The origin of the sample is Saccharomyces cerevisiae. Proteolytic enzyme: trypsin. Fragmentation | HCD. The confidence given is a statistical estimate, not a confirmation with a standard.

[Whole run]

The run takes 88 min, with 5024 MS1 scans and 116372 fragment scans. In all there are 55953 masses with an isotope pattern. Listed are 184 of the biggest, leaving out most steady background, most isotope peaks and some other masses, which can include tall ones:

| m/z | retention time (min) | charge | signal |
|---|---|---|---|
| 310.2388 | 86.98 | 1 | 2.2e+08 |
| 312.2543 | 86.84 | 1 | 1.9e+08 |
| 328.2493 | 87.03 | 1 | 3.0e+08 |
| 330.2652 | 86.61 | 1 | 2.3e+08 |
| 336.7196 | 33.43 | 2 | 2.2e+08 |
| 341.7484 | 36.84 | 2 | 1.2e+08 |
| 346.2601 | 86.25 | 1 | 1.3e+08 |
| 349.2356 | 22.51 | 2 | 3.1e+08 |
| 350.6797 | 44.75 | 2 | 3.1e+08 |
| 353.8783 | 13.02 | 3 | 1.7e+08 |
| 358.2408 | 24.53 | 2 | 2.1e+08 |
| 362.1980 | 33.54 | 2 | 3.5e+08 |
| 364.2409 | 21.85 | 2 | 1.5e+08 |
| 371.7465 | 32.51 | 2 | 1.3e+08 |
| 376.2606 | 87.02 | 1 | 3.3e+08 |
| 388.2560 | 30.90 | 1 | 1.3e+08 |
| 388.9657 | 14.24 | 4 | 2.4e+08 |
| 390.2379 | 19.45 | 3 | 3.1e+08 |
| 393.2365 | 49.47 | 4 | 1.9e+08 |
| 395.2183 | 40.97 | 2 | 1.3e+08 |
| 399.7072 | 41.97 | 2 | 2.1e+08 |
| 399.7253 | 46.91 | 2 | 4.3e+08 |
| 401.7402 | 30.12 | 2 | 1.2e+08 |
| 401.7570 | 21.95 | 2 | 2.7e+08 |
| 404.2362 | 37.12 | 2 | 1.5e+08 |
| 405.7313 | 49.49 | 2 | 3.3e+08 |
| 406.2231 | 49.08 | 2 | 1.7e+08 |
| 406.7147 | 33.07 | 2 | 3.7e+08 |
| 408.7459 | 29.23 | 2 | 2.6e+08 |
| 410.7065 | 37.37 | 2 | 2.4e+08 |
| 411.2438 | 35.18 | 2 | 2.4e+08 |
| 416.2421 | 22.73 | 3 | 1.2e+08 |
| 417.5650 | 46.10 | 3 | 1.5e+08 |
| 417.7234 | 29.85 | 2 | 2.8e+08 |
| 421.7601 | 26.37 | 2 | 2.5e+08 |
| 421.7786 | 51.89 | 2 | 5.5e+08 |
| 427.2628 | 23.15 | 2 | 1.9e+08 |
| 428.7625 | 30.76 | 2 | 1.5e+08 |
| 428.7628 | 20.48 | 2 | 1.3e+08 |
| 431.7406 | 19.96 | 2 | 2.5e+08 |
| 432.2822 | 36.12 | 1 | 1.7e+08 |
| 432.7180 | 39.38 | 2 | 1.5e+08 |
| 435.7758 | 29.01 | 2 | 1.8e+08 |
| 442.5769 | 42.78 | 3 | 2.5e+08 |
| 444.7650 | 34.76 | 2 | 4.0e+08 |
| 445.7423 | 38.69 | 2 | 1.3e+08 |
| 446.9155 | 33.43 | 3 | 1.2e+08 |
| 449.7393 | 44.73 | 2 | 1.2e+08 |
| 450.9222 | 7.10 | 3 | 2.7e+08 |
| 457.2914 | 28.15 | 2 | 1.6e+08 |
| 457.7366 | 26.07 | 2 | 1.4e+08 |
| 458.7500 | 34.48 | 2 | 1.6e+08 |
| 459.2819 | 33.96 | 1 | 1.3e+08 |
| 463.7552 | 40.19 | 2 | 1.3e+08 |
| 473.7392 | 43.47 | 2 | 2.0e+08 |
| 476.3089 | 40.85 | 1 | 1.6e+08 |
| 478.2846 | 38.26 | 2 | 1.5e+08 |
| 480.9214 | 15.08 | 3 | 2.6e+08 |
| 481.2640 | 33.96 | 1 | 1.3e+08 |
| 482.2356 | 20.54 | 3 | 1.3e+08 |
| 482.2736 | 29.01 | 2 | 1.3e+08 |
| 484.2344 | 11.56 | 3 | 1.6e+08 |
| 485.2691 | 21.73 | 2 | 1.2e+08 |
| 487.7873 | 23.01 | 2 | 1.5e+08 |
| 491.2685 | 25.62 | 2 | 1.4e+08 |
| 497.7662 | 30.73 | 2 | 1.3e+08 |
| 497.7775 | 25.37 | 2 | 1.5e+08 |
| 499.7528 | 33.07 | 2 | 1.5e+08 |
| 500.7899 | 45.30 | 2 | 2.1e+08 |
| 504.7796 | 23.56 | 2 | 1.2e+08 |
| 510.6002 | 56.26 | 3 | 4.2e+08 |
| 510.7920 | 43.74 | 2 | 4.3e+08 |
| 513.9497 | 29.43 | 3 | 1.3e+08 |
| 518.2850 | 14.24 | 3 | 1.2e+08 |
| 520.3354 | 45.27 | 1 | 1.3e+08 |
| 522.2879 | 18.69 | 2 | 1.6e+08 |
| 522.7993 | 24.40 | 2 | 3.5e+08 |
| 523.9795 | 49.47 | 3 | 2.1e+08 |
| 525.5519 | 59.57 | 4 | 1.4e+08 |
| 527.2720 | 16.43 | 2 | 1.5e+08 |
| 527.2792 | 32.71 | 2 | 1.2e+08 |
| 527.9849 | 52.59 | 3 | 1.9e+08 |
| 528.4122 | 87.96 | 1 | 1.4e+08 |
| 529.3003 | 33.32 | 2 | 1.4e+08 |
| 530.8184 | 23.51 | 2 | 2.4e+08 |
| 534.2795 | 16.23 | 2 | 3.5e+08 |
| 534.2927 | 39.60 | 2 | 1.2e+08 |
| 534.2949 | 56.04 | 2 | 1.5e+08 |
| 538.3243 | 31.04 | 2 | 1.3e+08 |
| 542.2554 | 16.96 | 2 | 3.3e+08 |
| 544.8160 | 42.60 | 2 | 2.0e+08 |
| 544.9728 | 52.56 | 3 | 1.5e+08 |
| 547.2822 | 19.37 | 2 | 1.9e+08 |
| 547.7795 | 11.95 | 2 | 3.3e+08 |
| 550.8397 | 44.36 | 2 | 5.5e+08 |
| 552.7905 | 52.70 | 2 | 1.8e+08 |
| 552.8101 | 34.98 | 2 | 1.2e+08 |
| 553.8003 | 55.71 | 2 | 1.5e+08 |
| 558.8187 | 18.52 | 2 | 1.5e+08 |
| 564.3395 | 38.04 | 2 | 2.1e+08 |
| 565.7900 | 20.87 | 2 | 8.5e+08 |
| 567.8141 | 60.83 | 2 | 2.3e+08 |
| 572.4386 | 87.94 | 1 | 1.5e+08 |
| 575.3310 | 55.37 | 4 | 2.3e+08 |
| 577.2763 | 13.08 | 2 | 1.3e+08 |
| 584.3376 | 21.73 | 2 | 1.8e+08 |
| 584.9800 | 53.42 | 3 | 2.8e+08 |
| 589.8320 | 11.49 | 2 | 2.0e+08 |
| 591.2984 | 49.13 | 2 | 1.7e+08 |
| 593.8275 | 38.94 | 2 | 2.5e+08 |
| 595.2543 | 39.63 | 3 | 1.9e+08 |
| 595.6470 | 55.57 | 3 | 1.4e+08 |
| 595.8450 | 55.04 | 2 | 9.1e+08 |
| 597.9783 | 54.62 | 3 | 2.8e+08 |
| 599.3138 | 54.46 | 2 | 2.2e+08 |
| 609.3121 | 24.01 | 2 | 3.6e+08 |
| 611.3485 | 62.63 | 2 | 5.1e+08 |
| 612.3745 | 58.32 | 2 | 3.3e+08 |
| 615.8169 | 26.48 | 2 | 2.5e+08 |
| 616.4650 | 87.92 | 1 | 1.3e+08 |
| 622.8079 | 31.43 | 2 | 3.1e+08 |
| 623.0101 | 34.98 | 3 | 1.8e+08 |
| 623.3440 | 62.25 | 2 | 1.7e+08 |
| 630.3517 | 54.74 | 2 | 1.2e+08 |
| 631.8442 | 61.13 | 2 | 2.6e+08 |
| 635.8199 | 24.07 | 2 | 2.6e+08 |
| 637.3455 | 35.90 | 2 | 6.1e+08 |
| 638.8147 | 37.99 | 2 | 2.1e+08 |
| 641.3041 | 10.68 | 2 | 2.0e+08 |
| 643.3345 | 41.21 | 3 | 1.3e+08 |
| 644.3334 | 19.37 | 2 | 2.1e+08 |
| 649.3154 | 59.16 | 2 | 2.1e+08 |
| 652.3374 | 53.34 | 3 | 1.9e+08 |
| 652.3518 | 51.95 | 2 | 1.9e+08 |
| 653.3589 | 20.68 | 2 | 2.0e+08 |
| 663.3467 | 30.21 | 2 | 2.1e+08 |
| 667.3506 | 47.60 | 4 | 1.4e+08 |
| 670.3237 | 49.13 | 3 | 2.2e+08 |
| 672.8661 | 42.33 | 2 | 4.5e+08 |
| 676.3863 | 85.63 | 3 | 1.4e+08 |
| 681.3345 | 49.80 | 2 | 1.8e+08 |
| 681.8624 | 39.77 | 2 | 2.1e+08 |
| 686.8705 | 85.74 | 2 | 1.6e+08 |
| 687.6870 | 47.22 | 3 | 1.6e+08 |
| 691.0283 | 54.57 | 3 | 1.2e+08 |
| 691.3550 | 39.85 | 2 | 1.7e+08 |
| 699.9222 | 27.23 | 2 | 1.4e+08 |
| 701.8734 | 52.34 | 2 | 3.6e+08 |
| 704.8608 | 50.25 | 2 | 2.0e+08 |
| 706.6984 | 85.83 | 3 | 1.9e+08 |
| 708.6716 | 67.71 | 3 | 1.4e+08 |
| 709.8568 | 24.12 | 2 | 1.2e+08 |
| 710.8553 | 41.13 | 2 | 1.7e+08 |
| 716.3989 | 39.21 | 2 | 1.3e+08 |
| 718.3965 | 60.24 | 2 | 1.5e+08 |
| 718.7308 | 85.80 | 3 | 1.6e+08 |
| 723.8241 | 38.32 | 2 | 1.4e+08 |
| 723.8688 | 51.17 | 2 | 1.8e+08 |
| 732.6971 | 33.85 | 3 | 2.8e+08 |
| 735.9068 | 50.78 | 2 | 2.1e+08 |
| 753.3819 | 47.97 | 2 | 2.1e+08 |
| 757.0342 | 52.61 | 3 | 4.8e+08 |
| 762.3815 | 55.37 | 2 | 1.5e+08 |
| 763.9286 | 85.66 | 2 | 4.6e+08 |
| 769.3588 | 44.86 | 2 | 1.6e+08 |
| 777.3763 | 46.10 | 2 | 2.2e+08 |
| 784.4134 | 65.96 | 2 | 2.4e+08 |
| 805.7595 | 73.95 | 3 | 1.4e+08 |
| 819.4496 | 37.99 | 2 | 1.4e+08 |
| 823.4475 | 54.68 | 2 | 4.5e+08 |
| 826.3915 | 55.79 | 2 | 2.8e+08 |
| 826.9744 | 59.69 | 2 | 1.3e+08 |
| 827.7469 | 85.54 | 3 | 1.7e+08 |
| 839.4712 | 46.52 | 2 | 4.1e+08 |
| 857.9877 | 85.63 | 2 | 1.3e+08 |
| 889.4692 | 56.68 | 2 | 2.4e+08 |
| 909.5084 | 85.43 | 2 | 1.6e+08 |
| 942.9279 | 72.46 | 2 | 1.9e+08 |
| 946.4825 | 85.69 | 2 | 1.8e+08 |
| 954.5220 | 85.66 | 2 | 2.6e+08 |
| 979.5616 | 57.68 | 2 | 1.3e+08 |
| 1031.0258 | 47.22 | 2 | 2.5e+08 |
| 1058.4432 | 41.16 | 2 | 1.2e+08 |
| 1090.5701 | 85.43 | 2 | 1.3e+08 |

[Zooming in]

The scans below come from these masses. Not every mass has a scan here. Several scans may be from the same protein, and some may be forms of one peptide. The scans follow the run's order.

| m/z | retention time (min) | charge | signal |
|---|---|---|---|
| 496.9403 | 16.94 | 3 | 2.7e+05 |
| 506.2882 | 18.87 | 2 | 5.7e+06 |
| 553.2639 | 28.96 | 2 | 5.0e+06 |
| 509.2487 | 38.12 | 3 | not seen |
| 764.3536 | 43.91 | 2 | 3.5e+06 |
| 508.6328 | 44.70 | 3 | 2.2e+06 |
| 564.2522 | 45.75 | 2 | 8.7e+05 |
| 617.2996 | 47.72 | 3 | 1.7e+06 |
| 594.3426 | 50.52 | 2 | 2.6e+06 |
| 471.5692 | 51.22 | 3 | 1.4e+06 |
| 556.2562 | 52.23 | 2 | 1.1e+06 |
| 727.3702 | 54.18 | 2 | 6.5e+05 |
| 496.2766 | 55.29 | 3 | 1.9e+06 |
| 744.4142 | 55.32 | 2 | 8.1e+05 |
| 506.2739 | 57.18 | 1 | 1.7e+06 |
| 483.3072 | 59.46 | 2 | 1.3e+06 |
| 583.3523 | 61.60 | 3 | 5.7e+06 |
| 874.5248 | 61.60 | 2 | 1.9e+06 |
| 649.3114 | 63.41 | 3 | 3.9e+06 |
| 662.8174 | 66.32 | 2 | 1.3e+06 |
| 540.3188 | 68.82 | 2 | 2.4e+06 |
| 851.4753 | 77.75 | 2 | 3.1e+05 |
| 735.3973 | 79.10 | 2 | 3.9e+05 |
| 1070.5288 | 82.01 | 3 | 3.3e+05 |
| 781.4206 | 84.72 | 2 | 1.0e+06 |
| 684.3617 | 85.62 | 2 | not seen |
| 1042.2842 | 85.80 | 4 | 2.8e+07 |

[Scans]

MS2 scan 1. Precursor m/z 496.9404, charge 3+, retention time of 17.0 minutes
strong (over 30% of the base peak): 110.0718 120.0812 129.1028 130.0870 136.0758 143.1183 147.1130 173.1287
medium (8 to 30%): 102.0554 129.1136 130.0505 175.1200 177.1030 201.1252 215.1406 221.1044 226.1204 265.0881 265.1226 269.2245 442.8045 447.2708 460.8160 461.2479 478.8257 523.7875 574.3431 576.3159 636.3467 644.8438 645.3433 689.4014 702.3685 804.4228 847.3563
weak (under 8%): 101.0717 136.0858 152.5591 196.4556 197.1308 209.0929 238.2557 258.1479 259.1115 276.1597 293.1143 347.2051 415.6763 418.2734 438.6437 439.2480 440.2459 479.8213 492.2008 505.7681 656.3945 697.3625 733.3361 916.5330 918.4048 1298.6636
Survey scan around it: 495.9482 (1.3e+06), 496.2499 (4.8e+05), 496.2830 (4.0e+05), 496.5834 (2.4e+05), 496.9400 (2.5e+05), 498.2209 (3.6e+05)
Match: SLEINKDIESGKR, probability 0.99
From: Mitochondrial inner membrane i-AAA protease supercomplex subunit MGR3 (MGR3, Q04472)
Fragment assignments:
ion	m/z
immonium E	102.06
immonium R	129.11
a2	173.13
y1	175.12
b2	201.13
y4	447.27
y9^2	523.79
y5	576.32
y11-NH3^2	636.35
y11^2	644.84
y11^2 iso1	645.34
y6	689.40
y7	804.42

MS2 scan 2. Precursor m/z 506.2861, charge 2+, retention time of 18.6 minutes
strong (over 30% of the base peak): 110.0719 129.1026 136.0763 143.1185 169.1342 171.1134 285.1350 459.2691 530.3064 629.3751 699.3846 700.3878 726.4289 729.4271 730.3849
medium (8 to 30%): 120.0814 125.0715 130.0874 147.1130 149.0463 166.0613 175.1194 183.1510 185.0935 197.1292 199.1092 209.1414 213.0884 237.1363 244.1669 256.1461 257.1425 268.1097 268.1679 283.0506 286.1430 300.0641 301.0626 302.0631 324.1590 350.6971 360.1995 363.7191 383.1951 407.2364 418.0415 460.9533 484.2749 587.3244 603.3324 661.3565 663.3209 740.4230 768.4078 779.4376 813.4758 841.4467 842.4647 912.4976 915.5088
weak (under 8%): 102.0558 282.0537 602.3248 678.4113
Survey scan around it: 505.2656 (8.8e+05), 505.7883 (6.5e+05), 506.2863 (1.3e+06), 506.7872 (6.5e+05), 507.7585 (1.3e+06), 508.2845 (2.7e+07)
Match: VADPVAVANR, probability 0.99
From: Arginine--tRNA ligase, mitochondrial (MSR1, P38714)
Fragment assignments:
ion	m/z
a2	143.12
b2	171.11
y1	175.12
y5-NH3^2	257.14
internal PVA	268.17
b3	286.14
y3	360.20
y7^2	363.72
b4	383.20
y4	459.27
y5	530.31
y6	629.38
y7	726.43
y8	841.45
y9	912.50

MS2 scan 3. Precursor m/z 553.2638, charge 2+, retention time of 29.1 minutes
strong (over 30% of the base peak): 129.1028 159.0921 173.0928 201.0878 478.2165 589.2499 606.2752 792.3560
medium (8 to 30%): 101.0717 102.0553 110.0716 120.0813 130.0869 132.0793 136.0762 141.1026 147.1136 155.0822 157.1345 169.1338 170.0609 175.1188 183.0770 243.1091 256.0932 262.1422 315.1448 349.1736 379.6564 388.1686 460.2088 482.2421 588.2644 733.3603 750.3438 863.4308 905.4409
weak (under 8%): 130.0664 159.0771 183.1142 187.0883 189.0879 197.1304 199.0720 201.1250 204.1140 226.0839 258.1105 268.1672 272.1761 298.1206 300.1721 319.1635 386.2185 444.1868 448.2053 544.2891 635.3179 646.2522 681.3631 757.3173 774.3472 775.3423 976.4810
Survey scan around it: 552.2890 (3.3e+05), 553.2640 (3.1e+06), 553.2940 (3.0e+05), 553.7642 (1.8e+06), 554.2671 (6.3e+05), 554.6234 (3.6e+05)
Match: EAIWQESDK, probability 0.99
From: Mitochondrial inner membrane i-AAA protease supercomplex subunit MGR3 (MGR3, Q04472)
Fragment assignments:
ion	m/z
immonium Q	101.07
a1	102.06
y1-H2O	129.10
y1-NH3	130.09
y1	147.11
immonium W	159.09
a2	173.09
b2-H2O	183.08
b2	201.09
internal QE	258.11
y2	262.14
internal IW-CO	272.18
internal IW	300.17
internal WQ	315.14
y3	349.17
y6-NH3^2	388.17
internal WQE	444.19
y4-H2O	460.21
y4	478.22
b4-H2O	482.24
y5-H2O	588.26
y5-NH3	589.25
y5	606.28
y6-H2O	774.35
y6	792.36
y7	905.44
y8	976.48

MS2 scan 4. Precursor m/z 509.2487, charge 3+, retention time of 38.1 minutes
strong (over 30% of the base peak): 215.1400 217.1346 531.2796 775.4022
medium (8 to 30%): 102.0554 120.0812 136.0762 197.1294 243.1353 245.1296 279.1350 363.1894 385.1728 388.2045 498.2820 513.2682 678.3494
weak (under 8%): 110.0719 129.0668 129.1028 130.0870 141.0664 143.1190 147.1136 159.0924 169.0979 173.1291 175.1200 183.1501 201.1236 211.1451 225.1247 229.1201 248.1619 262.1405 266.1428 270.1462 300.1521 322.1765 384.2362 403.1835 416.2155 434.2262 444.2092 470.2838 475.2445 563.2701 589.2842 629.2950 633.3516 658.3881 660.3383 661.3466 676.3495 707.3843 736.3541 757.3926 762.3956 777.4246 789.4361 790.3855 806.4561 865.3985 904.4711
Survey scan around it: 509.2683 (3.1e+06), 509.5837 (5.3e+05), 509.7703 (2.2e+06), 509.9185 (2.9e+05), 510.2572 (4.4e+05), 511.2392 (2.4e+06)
Match: RINNYEFNWNR, probability 0.90
From: Arginine--tRNA ligase, mitochondrial (MSR1, P38714)
Fragment assignments:
ion	m/z
immonium E	102.06
immonium F	120.08
immonium Y	136.08
immonium W	159.09
y1	175.12
b3	384.24
a4	470.28
y3	475.24
b4	498.28
y4	589.28
a5	633.35
b5	661.35
y5	736.35
a6	762.40
b6	790.39
y6	865.40
Another precursor seems to contribute: ELPFPATDK (2+, m/z 509.27): y1 147.11, b2 243.14, y2 262.14, y3 363.19, y4 434.23, y5 531.28, y6 678.35, y7 775.40

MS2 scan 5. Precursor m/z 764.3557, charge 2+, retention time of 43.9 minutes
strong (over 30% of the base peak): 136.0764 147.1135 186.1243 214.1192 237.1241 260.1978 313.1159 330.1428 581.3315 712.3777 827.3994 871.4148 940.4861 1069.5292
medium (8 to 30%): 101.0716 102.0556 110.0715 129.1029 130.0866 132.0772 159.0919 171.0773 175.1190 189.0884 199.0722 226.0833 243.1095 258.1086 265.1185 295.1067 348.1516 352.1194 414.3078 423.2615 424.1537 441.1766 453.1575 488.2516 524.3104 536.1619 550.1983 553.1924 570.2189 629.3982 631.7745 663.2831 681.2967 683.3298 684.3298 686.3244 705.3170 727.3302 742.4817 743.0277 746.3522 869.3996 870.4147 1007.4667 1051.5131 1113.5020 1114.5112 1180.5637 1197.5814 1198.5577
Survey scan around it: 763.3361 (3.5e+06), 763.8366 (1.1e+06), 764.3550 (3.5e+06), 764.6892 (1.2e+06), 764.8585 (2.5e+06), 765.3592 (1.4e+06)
Match: ESNQELDMGTYIK, probability 0.99
From: Mitochondrial inner membrane i-AAA protease supercomplex subunit MGR3 (MGR3, Q04472)
Fragment assignments:
ion	m/z
immonium Q	101.07
a1	102.06
y1-H2O	129.10
y1-NH3	130.09
immonium Y	136.08
y1	147.11
a2	189.09
b2-H2O	199.07
internal TY-CO	237.12
internal NQ	243.11
internal QE	258.11
y2	260.20
internal TY	265.12
b3-H2O	313.12
internal SNQ	330.14
y3	423.26
b4-H2O	441.18
y4	524.31
b5-H2O	570.22
y5	581.33
y6	712.38
y7	827.40
y8	940.49
y9-H2O	1051.51
y9	1069.53
y10-NH3	1180.56
y10	1197.58

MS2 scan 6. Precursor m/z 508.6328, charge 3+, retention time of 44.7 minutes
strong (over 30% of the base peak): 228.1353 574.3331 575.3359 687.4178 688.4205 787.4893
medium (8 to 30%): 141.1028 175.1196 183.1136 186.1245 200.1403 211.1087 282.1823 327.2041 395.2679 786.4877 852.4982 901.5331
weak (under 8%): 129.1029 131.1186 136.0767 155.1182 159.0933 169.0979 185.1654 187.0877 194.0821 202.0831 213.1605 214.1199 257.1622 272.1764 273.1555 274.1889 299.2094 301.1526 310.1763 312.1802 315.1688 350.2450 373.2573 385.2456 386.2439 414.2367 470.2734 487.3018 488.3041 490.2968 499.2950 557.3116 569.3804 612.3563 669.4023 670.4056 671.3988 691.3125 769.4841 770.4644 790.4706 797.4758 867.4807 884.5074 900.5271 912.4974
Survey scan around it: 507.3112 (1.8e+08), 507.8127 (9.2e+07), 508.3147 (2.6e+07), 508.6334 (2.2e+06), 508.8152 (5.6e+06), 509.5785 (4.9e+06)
Match: not identified

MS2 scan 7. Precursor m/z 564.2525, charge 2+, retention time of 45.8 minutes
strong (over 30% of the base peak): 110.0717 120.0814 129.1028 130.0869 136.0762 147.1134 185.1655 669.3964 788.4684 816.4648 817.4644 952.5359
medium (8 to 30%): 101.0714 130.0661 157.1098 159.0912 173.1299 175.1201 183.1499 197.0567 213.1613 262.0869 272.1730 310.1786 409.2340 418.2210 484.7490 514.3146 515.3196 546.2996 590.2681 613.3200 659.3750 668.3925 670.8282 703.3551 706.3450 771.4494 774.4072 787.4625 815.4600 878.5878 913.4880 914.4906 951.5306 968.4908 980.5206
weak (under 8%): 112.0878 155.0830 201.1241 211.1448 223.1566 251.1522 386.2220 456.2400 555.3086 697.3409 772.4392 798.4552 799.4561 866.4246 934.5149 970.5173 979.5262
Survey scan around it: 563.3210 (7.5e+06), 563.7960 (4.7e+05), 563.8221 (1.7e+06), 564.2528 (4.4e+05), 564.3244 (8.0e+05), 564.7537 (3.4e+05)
Match: M(ox)NYLGDWGR, probability 0.99
From: Arginine--tRNA ligase, mitochondrial (MSR1, P38714)
Fragment assignments:
ion	m/z
immonium R-NH3	112.09
immonium Y	136.08
y1-H2O	157.11
immonium W	159.09
y1	175.12
b2	262.09
y3	418.22
y5	590.27
y6	703.36
y7	866.42

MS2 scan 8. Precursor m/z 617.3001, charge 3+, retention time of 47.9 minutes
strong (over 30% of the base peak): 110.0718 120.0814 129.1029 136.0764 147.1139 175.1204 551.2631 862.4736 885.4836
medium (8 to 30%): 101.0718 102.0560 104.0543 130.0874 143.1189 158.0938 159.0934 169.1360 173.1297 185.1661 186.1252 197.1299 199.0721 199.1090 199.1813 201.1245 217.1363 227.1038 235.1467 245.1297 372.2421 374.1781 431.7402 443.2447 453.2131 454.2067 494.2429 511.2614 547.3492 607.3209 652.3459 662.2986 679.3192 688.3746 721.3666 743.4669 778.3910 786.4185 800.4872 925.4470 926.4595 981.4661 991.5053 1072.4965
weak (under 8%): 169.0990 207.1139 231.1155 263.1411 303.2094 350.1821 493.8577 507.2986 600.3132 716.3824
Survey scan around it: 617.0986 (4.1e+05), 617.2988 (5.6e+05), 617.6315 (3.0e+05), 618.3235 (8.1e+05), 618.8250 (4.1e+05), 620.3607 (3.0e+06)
Match: DLQHINFGM(ox)VQGMSTR, probability 0.99
From: Arginine--tRNA ligase, mitochondrial (MSR1, P38714)
Fragment assignments:
ion	m/z
immonium Q	101.07
immonium M	104.05
immonium H	110.07
immonium F	120.08
y1-NH3	158.09
y1	175.12
a2	201.12
y8-H2O^2	454.21
b4	494.24
y5	551.26
b5	607.32
y6-NH3	662.30
y6	679.32
b6	721.37
y7	778.39
b8	925.45
b9	1072.50

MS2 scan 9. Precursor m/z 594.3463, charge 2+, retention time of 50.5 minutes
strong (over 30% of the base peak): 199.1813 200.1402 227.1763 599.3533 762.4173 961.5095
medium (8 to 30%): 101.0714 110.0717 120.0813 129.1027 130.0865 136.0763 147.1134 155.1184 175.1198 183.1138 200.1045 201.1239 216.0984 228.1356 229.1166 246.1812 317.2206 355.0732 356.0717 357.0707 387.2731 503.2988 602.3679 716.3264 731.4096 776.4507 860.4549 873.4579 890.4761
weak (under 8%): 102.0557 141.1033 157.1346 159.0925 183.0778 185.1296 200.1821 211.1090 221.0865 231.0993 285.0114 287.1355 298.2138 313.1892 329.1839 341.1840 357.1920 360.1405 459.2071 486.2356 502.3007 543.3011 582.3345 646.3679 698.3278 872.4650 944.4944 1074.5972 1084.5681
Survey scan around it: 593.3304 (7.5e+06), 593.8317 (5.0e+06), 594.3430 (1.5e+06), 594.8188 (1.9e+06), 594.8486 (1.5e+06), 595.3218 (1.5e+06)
Match: LLAQYPDVLR, probability 0.99
From: Arginine--tRNA ligase, mitochondrial (MSR1, P38714)
Fragment assignments:
ion	m/z
immonium Q	101.07
immonium Y	136.08
internal LA-CO	157.13
y1	175.12
internal LA	185.13
a2	199.18
internal AQ	200.10
a2 iso1	200.18
b2	227.18
b3	298.21
internal LAQ	313.19
y3	387.27
y4	502.30
y5	599.35
y6	762.42
y7-H2O	872.47
y7-NH3	873.46
y7	890.48
y8-NH3	944.49
y8	961.51
y9	1074.60

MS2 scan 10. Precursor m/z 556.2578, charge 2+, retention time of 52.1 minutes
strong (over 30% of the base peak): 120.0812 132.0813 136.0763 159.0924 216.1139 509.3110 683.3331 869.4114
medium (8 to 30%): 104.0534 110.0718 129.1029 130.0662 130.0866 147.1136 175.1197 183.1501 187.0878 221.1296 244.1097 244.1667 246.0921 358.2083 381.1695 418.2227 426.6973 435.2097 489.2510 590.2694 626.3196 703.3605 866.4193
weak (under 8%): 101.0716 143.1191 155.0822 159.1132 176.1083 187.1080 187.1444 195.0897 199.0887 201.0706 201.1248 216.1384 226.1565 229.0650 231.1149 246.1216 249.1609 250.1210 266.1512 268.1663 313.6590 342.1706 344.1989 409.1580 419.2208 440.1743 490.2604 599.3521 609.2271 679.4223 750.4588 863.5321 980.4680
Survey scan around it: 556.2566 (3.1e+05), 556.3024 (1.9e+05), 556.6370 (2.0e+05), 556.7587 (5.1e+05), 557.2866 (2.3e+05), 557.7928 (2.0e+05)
Compared with scan 7, the neutral mass is about 15.99 Da lighter. Recurring here: that scan's y1, y3, y5, y6 and y7. Moved by the same mass: that scan's b2 to 246.09.
Match: MNYLGDWGR, probability 0.99
From: Arginine--tRNA ligase, mitochondrial (MSR1, P38714)
Fragment assignments:
ion	m/z
immonium M	104.05
immonium Y	136.08
immonium W	159.09
y1	175.12
b2-NH3	229.07
b2	246.09
b3	409.16
y3	418.22
y5	590.27
y6	703.36
y7	866.42
y8	980.47

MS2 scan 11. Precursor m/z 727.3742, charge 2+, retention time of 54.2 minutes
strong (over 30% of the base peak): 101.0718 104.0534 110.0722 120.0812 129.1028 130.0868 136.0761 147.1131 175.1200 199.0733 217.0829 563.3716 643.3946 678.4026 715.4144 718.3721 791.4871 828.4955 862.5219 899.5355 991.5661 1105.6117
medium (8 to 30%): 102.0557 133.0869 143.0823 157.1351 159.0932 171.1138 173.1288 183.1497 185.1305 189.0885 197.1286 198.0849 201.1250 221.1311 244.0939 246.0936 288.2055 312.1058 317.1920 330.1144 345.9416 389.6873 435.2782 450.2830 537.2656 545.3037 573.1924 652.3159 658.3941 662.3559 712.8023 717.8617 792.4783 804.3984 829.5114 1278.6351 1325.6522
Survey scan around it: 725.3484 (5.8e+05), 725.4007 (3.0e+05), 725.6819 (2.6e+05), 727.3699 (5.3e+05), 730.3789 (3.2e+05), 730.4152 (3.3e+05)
Match: ESMNEALDIFRK with an M+1 precursor, probability 0.90
From: Arginine--tRNA ligase, mitochondrial (MSR1, P38714)
Fragment assignments:
ion	m/z
a1	102.06
immonium M	104.05
immonium F	120.08
y1-H2O	129.10
y1-NH3	130.09
y1	147.11
a2	189.09
b2-H2O	199.07
b2	217.08
b3-H2O	330.11
y3	450.28
y4	563.37
b5-H2O	573.19
y11^2	662.36
y5	678.40
p-H2O^2	717.86
y6	791.49
y7	862.52
y8	991.57
y9	1105.61

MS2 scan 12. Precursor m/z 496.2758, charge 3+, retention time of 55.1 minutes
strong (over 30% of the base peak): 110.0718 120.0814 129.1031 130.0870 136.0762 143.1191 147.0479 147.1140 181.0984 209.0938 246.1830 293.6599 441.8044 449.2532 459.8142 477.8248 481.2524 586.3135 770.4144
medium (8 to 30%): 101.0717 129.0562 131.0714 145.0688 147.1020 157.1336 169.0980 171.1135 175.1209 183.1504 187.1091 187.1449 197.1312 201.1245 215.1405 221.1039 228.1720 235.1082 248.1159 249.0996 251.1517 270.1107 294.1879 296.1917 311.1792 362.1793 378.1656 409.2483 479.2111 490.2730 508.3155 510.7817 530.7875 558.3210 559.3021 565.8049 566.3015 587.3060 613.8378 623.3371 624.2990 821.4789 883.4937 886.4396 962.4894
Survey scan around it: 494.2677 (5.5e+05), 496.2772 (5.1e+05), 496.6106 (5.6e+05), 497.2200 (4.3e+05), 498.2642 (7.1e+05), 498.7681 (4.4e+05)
Match: QPIQHLFDVYVK, probability 0.99
From: Arginine--tRNA ligase, mitochondrial (MSR1, P38714)
Fragment assignments:
ion	m/z
a1	101.07
immonium H	110.07
immonium F	120.08
y1-H2O	129.10
y1-NH3	130.09
immonium Y	136.08
y1	147.11
b2-NH3	209.09
y2-H2O	228.17
y2	246.18
internal HL	251.15
b5-H2O^2	293.66
internal DVY	378.17
y3	409.25
b4-H2O	449.25
b8-H2O^2	481.25
p-H2O^3	490.27
y4	508.32
y8^2	510.78
b9-H2O^2	530.79
y9-H2O^2	565.80
y9-NH3^2	566.30
b5-H2O	586.31
y5	623.34
y6	770.41
y7	883.49
b8-NH3	962.49

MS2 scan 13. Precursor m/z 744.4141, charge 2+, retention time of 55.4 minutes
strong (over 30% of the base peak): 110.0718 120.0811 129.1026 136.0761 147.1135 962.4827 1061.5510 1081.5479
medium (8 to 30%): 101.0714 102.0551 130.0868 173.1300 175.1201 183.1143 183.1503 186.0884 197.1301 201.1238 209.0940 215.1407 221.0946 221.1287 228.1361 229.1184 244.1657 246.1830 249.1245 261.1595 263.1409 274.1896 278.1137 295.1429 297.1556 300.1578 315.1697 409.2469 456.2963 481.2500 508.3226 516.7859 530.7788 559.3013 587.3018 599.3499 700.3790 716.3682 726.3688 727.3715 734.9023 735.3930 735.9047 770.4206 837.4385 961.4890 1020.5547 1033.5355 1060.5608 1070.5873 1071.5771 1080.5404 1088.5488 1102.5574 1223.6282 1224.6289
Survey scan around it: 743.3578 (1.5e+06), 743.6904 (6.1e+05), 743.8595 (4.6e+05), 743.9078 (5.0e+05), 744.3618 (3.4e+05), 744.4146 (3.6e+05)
Match: QPIQHLFDVYVK with an M+1 precursor, probability 0.99
From: Arginine--tRNA ligase, mitochondrial (MSR1, P38714)
Fragment assignments:
ion	m/z
a1	101.07
immonium H	110.07
immonium F	120.08
y1-H2O	129.10
y1-NH3	130.09
immonium Y	136.08
y1	147.11
b2-NH3	209.09
y2	246.18
internal LF	261.16
internal VY	263.14
y3	409.25
b8-H2O^2	481.25
y4	508.32
b9-H2O^2	530.78
b5-NH3	587.30
b6-NH3	700.38
p-H2O^2	734.90
p-NH3^2	735.39
y6	770.42
b8-H2O	961.49
b8-NH3	962.48
y8	1020.55
b9-H2O	1060.56
b9-NH3	1061.55
b10-H2O	1223.63
b10-NH3	1224.63

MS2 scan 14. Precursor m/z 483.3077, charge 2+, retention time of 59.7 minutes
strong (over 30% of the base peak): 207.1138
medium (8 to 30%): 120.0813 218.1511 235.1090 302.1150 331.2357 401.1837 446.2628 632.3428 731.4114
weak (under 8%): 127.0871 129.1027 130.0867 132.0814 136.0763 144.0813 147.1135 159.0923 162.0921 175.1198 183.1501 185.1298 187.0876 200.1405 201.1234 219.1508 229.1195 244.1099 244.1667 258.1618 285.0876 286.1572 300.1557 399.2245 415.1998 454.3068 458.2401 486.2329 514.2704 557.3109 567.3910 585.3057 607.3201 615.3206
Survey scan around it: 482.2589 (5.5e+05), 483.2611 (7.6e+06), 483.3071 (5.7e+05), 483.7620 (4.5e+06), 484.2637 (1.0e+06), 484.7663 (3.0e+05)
Match: GDLLLPLPK, probability 0.90
From: Arginine--tRNA ligase, mitochondrial (MSR1, P38714)
Fragment assignments:
ion	m/z
y1-H2O	129.10
y1-NH3	130.09
y1	147.11
y2	244.17
b4	399.22
y4	454.31
y5	567.39
Another precursor seems to contribute: SFVWDLAK (2+, m/z 483.26): y2 218.15, b2 235.11, y3 331.24, y4 446.26, y5 632.34, y6 731.41

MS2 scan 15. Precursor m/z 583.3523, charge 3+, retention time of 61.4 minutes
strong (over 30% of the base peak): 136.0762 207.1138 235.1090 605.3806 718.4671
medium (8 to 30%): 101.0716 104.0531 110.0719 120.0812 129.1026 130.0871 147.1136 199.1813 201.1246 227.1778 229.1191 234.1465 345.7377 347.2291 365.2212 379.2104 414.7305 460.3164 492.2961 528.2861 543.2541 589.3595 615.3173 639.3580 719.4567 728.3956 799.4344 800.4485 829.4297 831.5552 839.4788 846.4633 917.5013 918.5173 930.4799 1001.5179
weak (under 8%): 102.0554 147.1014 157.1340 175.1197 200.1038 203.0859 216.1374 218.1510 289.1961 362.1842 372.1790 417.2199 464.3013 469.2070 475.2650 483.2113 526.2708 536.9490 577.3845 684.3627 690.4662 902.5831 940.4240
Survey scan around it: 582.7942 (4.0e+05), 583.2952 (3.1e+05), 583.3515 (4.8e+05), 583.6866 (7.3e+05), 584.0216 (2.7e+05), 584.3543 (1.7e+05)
Match: LLQHLLLAQEEILSK, probability 0.99
From: Mitochondrial inner membrane i-AAA protease supercomplex subunit MGR3 (MGR3, Q04472)
Fragment assignments:
ion	m/z
immonium Q	101.07
immonium E	102.06
immonium H	110.07
y1-H2O	129.10
y1-NH3	130.09
y1	147.11
a2	199.18
y2-H2O	216.14
b2	227.18
y2	234.15
y3	347.23
internal EEI	372.18
internal LQH	379.21
y7-H2O^2	414.73
y4	460.32
a4	464.30
b4-NH3	475.27
b4	492.30
a5	577.38
y5	589.36
b5	605.38
a6	690.47
b6	718.47
y7-NH3	829.43
b7	831.56
y7	846.46
b8	902.58
y8	917.50

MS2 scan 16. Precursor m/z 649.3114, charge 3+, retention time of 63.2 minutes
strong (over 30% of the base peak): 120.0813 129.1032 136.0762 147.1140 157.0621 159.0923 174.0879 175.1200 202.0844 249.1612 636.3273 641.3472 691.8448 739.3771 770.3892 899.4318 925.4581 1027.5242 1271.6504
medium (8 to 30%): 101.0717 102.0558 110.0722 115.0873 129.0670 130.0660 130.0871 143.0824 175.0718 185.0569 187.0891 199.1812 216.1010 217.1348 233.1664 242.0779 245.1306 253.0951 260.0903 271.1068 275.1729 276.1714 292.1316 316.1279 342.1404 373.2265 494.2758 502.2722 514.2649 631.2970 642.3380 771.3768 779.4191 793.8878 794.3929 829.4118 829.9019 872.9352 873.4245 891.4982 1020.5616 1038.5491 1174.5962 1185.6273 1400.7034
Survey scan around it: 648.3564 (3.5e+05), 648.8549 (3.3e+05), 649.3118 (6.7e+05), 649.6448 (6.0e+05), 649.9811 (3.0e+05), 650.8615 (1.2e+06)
Match: NSSAWEPFKEEFFTAR, probability 0.99
From: Mitochondrial inner membrane i-AAA protease supercomplex subunit MGR3 (MGR3, Q04472)
Fragment assignments:
ion	m/z
immonium E	102.06
immonium F	120.08
internal SS-H2O	157.06
immonium W	159.09
a2	174.09
internal SS	175.07
y1	175.12
b2-NH3	185.06
b2	202.08
internal PF-CO	217.13
internal PF	245.13
b3-H2O	271.11
internal FK	276.17
b4-H2O	342.14
internal PFK	373.23
y4	494.28
internal EPFK	502.27
y8^2	514.26
y10^2	636.33
y5	641.35
y11-H2O^2	691.84
y6	770.39
y12^2	793.89
y12^2 iso1	794.39
y13^2	829.41
y14^2	872.94
y7	899.43
y8	1027.52
y9	1174.60
y10	1271.65
y11	1400.70

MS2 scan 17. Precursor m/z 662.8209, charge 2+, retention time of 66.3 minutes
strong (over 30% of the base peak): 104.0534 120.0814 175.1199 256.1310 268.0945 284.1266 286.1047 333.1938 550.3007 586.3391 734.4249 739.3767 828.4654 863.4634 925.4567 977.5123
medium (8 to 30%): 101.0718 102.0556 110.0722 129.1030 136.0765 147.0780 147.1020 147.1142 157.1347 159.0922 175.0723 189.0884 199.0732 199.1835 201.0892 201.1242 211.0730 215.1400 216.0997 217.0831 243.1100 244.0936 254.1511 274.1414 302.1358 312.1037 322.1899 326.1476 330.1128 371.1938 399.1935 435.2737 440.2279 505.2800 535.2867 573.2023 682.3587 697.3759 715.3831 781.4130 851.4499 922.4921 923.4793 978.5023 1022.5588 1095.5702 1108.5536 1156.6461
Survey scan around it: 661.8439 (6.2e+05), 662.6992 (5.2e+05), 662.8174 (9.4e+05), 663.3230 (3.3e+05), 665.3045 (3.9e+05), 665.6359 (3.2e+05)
Match: ESMNEALDIFR, probability 0.90
From: Arginine--tRNA ligase, mitochondrial (MSR1, P38714)
Fragment assignments:
ion	m/z
a1	102.06
immonium M	104.05
immonium F	120.08
y1	175.12
a2	189.09
b2-H2O	199.07
b2	217.08
y2	322.19
b3-H2O	330.11
y3	435.27
y4	550.30
b5-H2O	573.20
y6	734.42
y7	863.46
y8	977.51
y9	1108.55

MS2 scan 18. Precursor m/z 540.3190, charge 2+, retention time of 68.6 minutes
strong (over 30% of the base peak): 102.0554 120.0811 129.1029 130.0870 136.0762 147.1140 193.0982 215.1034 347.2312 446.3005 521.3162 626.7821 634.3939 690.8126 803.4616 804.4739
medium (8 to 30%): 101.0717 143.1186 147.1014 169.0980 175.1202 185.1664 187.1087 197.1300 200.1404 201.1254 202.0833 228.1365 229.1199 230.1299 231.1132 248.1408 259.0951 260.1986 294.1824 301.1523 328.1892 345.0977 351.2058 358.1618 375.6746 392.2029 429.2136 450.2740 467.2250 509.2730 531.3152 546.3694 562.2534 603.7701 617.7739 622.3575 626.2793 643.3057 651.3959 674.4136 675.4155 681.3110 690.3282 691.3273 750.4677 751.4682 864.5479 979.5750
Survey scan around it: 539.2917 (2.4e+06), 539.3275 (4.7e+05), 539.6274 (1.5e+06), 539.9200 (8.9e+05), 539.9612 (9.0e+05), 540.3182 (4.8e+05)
Match: QFGLLAVGFK, probability 0.99
From: Arginine--tRNA ligase, mitochondrial (MSR1, P38714)
Fragment assignments:
ion	m/z
a1	101.07
immonium F	120.08
y1-H2O	129.10
y1-NH3	130.09
y1	147.11
internal AVG	228.14
a2	248.14
y2	294.18
y3	351.21
b4-NH3	429.21
y4	450.27
y5	521.32
p-H2O^2	531.32
y6	634.39

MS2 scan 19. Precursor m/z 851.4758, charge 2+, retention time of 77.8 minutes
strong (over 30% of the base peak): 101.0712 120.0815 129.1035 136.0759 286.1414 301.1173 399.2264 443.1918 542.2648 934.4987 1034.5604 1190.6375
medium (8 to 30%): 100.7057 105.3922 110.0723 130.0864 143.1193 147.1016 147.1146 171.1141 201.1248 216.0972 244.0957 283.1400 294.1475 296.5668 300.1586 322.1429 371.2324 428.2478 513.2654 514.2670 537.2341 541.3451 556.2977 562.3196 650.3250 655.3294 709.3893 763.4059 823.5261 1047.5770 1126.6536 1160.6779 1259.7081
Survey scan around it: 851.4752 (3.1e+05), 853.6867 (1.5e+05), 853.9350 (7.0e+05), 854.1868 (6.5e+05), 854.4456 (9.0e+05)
Match: VADLIGVSAIIIQDM(ox)K, probability 0.90
From: Arginine--tRNA ligase, mitochondrial (MSR1, P38714)
Fragment assignments:
ion	m/z
immonium Q	101.07
y1-H2O	129.10
y1-NH3	130.09
a2	143.12
y1	147.11
b2	171.11
b3	286.14
y2	294.15
internal ADL	300.16
a4	371.23
b4	399.23
y4	537.23
y5	650.33
y6	763.41
y9	1034.56
y11-CH4SO	1126.65
y11	1190.64

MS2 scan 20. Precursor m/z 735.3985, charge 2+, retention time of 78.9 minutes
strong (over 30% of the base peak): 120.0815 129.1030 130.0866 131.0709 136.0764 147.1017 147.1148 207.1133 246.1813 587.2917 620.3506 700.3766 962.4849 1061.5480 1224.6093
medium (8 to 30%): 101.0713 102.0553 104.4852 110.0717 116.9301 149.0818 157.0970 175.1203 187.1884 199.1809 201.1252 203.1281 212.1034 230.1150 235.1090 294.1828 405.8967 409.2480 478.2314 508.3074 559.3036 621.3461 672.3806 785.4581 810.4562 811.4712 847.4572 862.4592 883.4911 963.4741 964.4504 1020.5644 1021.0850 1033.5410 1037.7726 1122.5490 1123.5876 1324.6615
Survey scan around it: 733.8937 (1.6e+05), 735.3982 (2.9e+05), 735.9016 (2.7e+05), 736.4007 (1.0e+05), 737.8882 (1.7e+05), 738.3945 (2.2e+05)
Relative to scan 12, the neutral mass is about 17.02 Da lighter. Recurring here: that scan's y1, y2, y3, y4 and y7.
Match: (pyro)-QPIQHLFDVYVK, probability 0.99
From: Arginine--tRNA ligase, mitochondrial (MSR1, P38714)
Fragment assignments:
ion	m/z
immonium Q	101.07
immonium H	110.07
immonium F	120.08
y1-H2O	129.10
y1-NH3	130.09
immonium Y	136.08
y1	147.11
y2	246.18
a3	294.18
y3	409.25
y4	508.31
a5	559.30
b5	587.29
b6	700.38
b7	847.46
y7	883.49
b8	962.48
y8	1020.56
b9	1061.55
b10	1224.61

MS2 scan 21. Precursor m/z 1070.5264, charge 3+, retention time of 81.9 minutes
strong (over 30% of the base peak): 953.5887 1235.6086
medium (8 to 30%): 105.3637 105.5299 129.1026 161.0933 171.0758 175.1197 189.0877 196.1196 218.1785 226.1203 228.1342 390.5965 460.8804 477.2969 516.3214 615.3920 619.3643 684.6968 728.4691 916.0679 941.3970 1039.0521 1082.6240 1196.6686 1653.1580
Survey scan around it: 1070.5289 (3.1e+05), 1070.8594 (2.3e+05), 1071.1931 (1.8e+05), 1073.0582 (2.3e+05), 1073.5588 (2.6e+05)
Match: TSSDFTTDM(ox)LIHADFSNLNEPQLVELVR with an M+1 precursor, probability 0.85
From: Arginine--tRNA ligase, mitochondrial (MSR1, P38714)
Fragment assignments:
ion	m/z
a2	161.09
b2-H2O	171.08
y1	175.12
b2	189.09
internal PQ	226.12
internal NL	228.13
y8^2	477.30
y4	516.32
y6	728.47
b17-H2O^2	941.40
y8	953.59
y18-NH3^2	1039.05
y9	1082.62
y10	1196.67

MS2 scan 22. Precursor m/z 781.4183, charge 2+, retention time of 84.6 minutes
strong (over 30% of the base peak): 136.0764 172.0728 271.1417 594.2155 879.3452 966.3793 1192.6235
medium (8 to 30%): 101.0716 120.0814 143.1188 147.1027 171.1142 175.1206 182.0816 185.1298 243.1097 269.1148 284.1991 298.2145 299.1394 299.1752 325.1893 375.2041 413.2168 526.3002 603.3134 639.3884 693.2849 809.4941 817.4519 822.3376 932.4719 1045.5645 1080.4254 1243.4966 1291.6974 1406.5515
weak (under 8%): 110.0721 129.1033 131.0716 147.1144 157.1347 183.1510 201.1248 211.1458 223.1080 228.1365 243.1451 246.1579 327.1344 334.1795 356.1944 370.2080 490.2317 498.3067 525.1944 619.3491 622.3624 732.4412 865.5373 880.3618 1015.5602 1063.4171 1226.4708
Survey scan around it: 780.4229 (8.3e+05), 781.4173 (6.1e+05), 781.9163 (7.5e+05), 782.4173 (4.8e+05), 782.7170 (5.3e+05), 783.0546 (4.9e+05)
Match: GNVVFLDTILDEAR, probability 0.99
From: Arginine--tRNA ligase, mitochondrial (MSR1, P38714)
Fragment assignments:
ion	m/z
immonium F	120.08
b2	172.07
y1	175.12
a3	243.15
y2	246.16
b3	271.14
b4	370.21
y3	375.20
y4	490.23
y5	603.31
y7	817.45
y8	932.47
y9	1045.56
y10	1192.62
y11	1291.70

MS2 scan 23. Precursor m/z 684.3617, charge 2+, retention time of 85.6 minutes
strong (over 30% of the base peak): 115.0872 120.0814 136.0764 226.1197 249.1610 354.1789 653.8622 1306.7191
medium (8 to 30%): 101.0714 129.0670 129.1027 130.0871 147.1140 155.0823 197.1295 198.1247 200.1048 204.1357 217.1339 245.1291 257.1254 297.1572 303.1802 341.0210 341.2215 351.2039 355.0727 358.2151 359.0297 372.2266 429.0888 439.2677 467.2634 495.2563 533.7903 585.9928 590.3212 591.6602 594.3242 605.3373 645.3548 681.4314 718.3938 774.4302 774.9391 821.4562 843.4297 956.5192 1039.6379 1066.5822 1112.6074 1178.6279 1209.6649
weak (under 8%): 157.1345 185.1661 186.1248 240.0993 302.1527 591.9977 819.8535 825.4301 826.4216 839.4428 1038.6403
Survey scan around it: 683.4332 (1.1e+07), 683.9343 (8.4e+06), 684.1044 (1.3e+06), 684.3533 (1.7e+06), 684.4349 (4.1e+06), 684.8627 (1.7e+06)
Match: GPFLQFFLDQR, probability 0.90
From: Arginine--tRNA ligase, mitochondrial (MSR1, P38714)
Fragment assignments:
ion	m/z
immonium Q	101.07
immonium F	120.08
b2	155.08
b3	302.15
y2	303.18
y8^2	533.79
y6	825.43
y8	1066.58

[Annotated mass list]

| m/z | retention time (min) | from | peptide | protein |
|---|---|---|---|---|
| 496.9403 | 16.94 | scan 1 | SLEINKDIESGKR | MGR3 |
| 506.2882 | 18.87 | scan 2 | VADPVAVANR | MSR1 |
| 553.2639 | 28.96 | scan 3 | EAIWQESDK | MGR3 |
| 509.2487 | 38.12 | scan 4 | RINNYEFNWNR | MSR1 |
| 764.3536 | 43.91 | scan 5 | ESNQELDMGTYIK | MGR3 |
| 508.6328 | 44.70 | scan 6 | no label | - |
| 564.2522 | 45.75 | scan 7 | M(ox)NYLGDWGR | MSR1 |
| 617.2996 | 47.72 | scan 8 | DLQHINFGM(ox)VQGMSTR | MSR1 |
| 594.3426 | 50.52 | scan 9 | LLAQYPDVLR | MSR1 |
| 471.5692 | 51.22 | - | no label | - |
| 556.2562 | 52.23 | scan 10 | MNYLGDWGR | MSR1 |
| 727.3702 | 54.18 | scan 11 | ESMNEALDIFRK with an M+1 precursor | MSR1 |
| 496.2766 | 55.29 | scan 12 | QPIQHLFDVYVK | MSR1 |
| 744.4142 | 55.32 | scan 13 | QPIQHLFDVYVK with an M+1 precursor | MSR1 |
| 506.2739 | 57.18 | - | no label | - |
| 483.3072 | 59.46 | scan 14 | GDLLLPLPK | MSR1 |
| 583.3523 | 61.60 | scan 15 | LLQHLLLAQEEILSK | MGR3 |
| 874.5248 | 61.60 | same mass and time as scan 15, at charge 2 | LLQHLLLAQEEILSK | MGR3 |
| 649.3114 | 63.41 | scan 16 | NSSAWEPFKEEFFTAR | MGR3 |
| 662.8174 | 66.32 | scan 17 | ESMNEALDIFR | MSR1 |
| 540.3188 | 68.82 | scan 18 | QFGLLAVGFK | MSR1 |
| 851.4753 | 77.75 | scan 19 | VADLIGVSAIIIQDM(ox)K | MSR1 |
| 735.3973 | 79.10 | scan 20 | (pyro)-QPIQHLFDVYVK | MSR1 |
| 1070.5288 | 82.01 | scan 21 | TSSDFTTDM(ox)LIHADFSNLNEPQLVELVR with an M+1 precursor | MSR1 |
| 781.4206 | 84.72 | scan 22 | GNVVFLDTILDEAR | MSR1 |
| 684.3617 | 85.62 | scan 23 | GPFLQFFLDQR | MSR1 |
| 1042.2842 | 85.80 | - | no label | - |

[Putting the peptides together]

- Scans 1, 3, 5, 15 and 16: 5 peptides of Mitochondrial inner membrane i-AAA protease supercomplex subunit MGR3 (MGR3, Q04472). These scans cover residues 114-122, 213-225, 227-241, 294-309 and 378-390 of its 501 residues.
- Scans 2, 4, 7, 8, 9, 10, 11, 12, 13, 14, 17, 18, 19, 20, 21, 22 and 23: 14 peptides of Arginine--tRNA ligase, mitochondrial (MSR1, P38714). These scans cover residues 105-113, 116-125, 143-153, 222-240, 251-262, 336-347, 432-447, 449-462, 485-500, 503-513 and 538-575 of its 643 residues.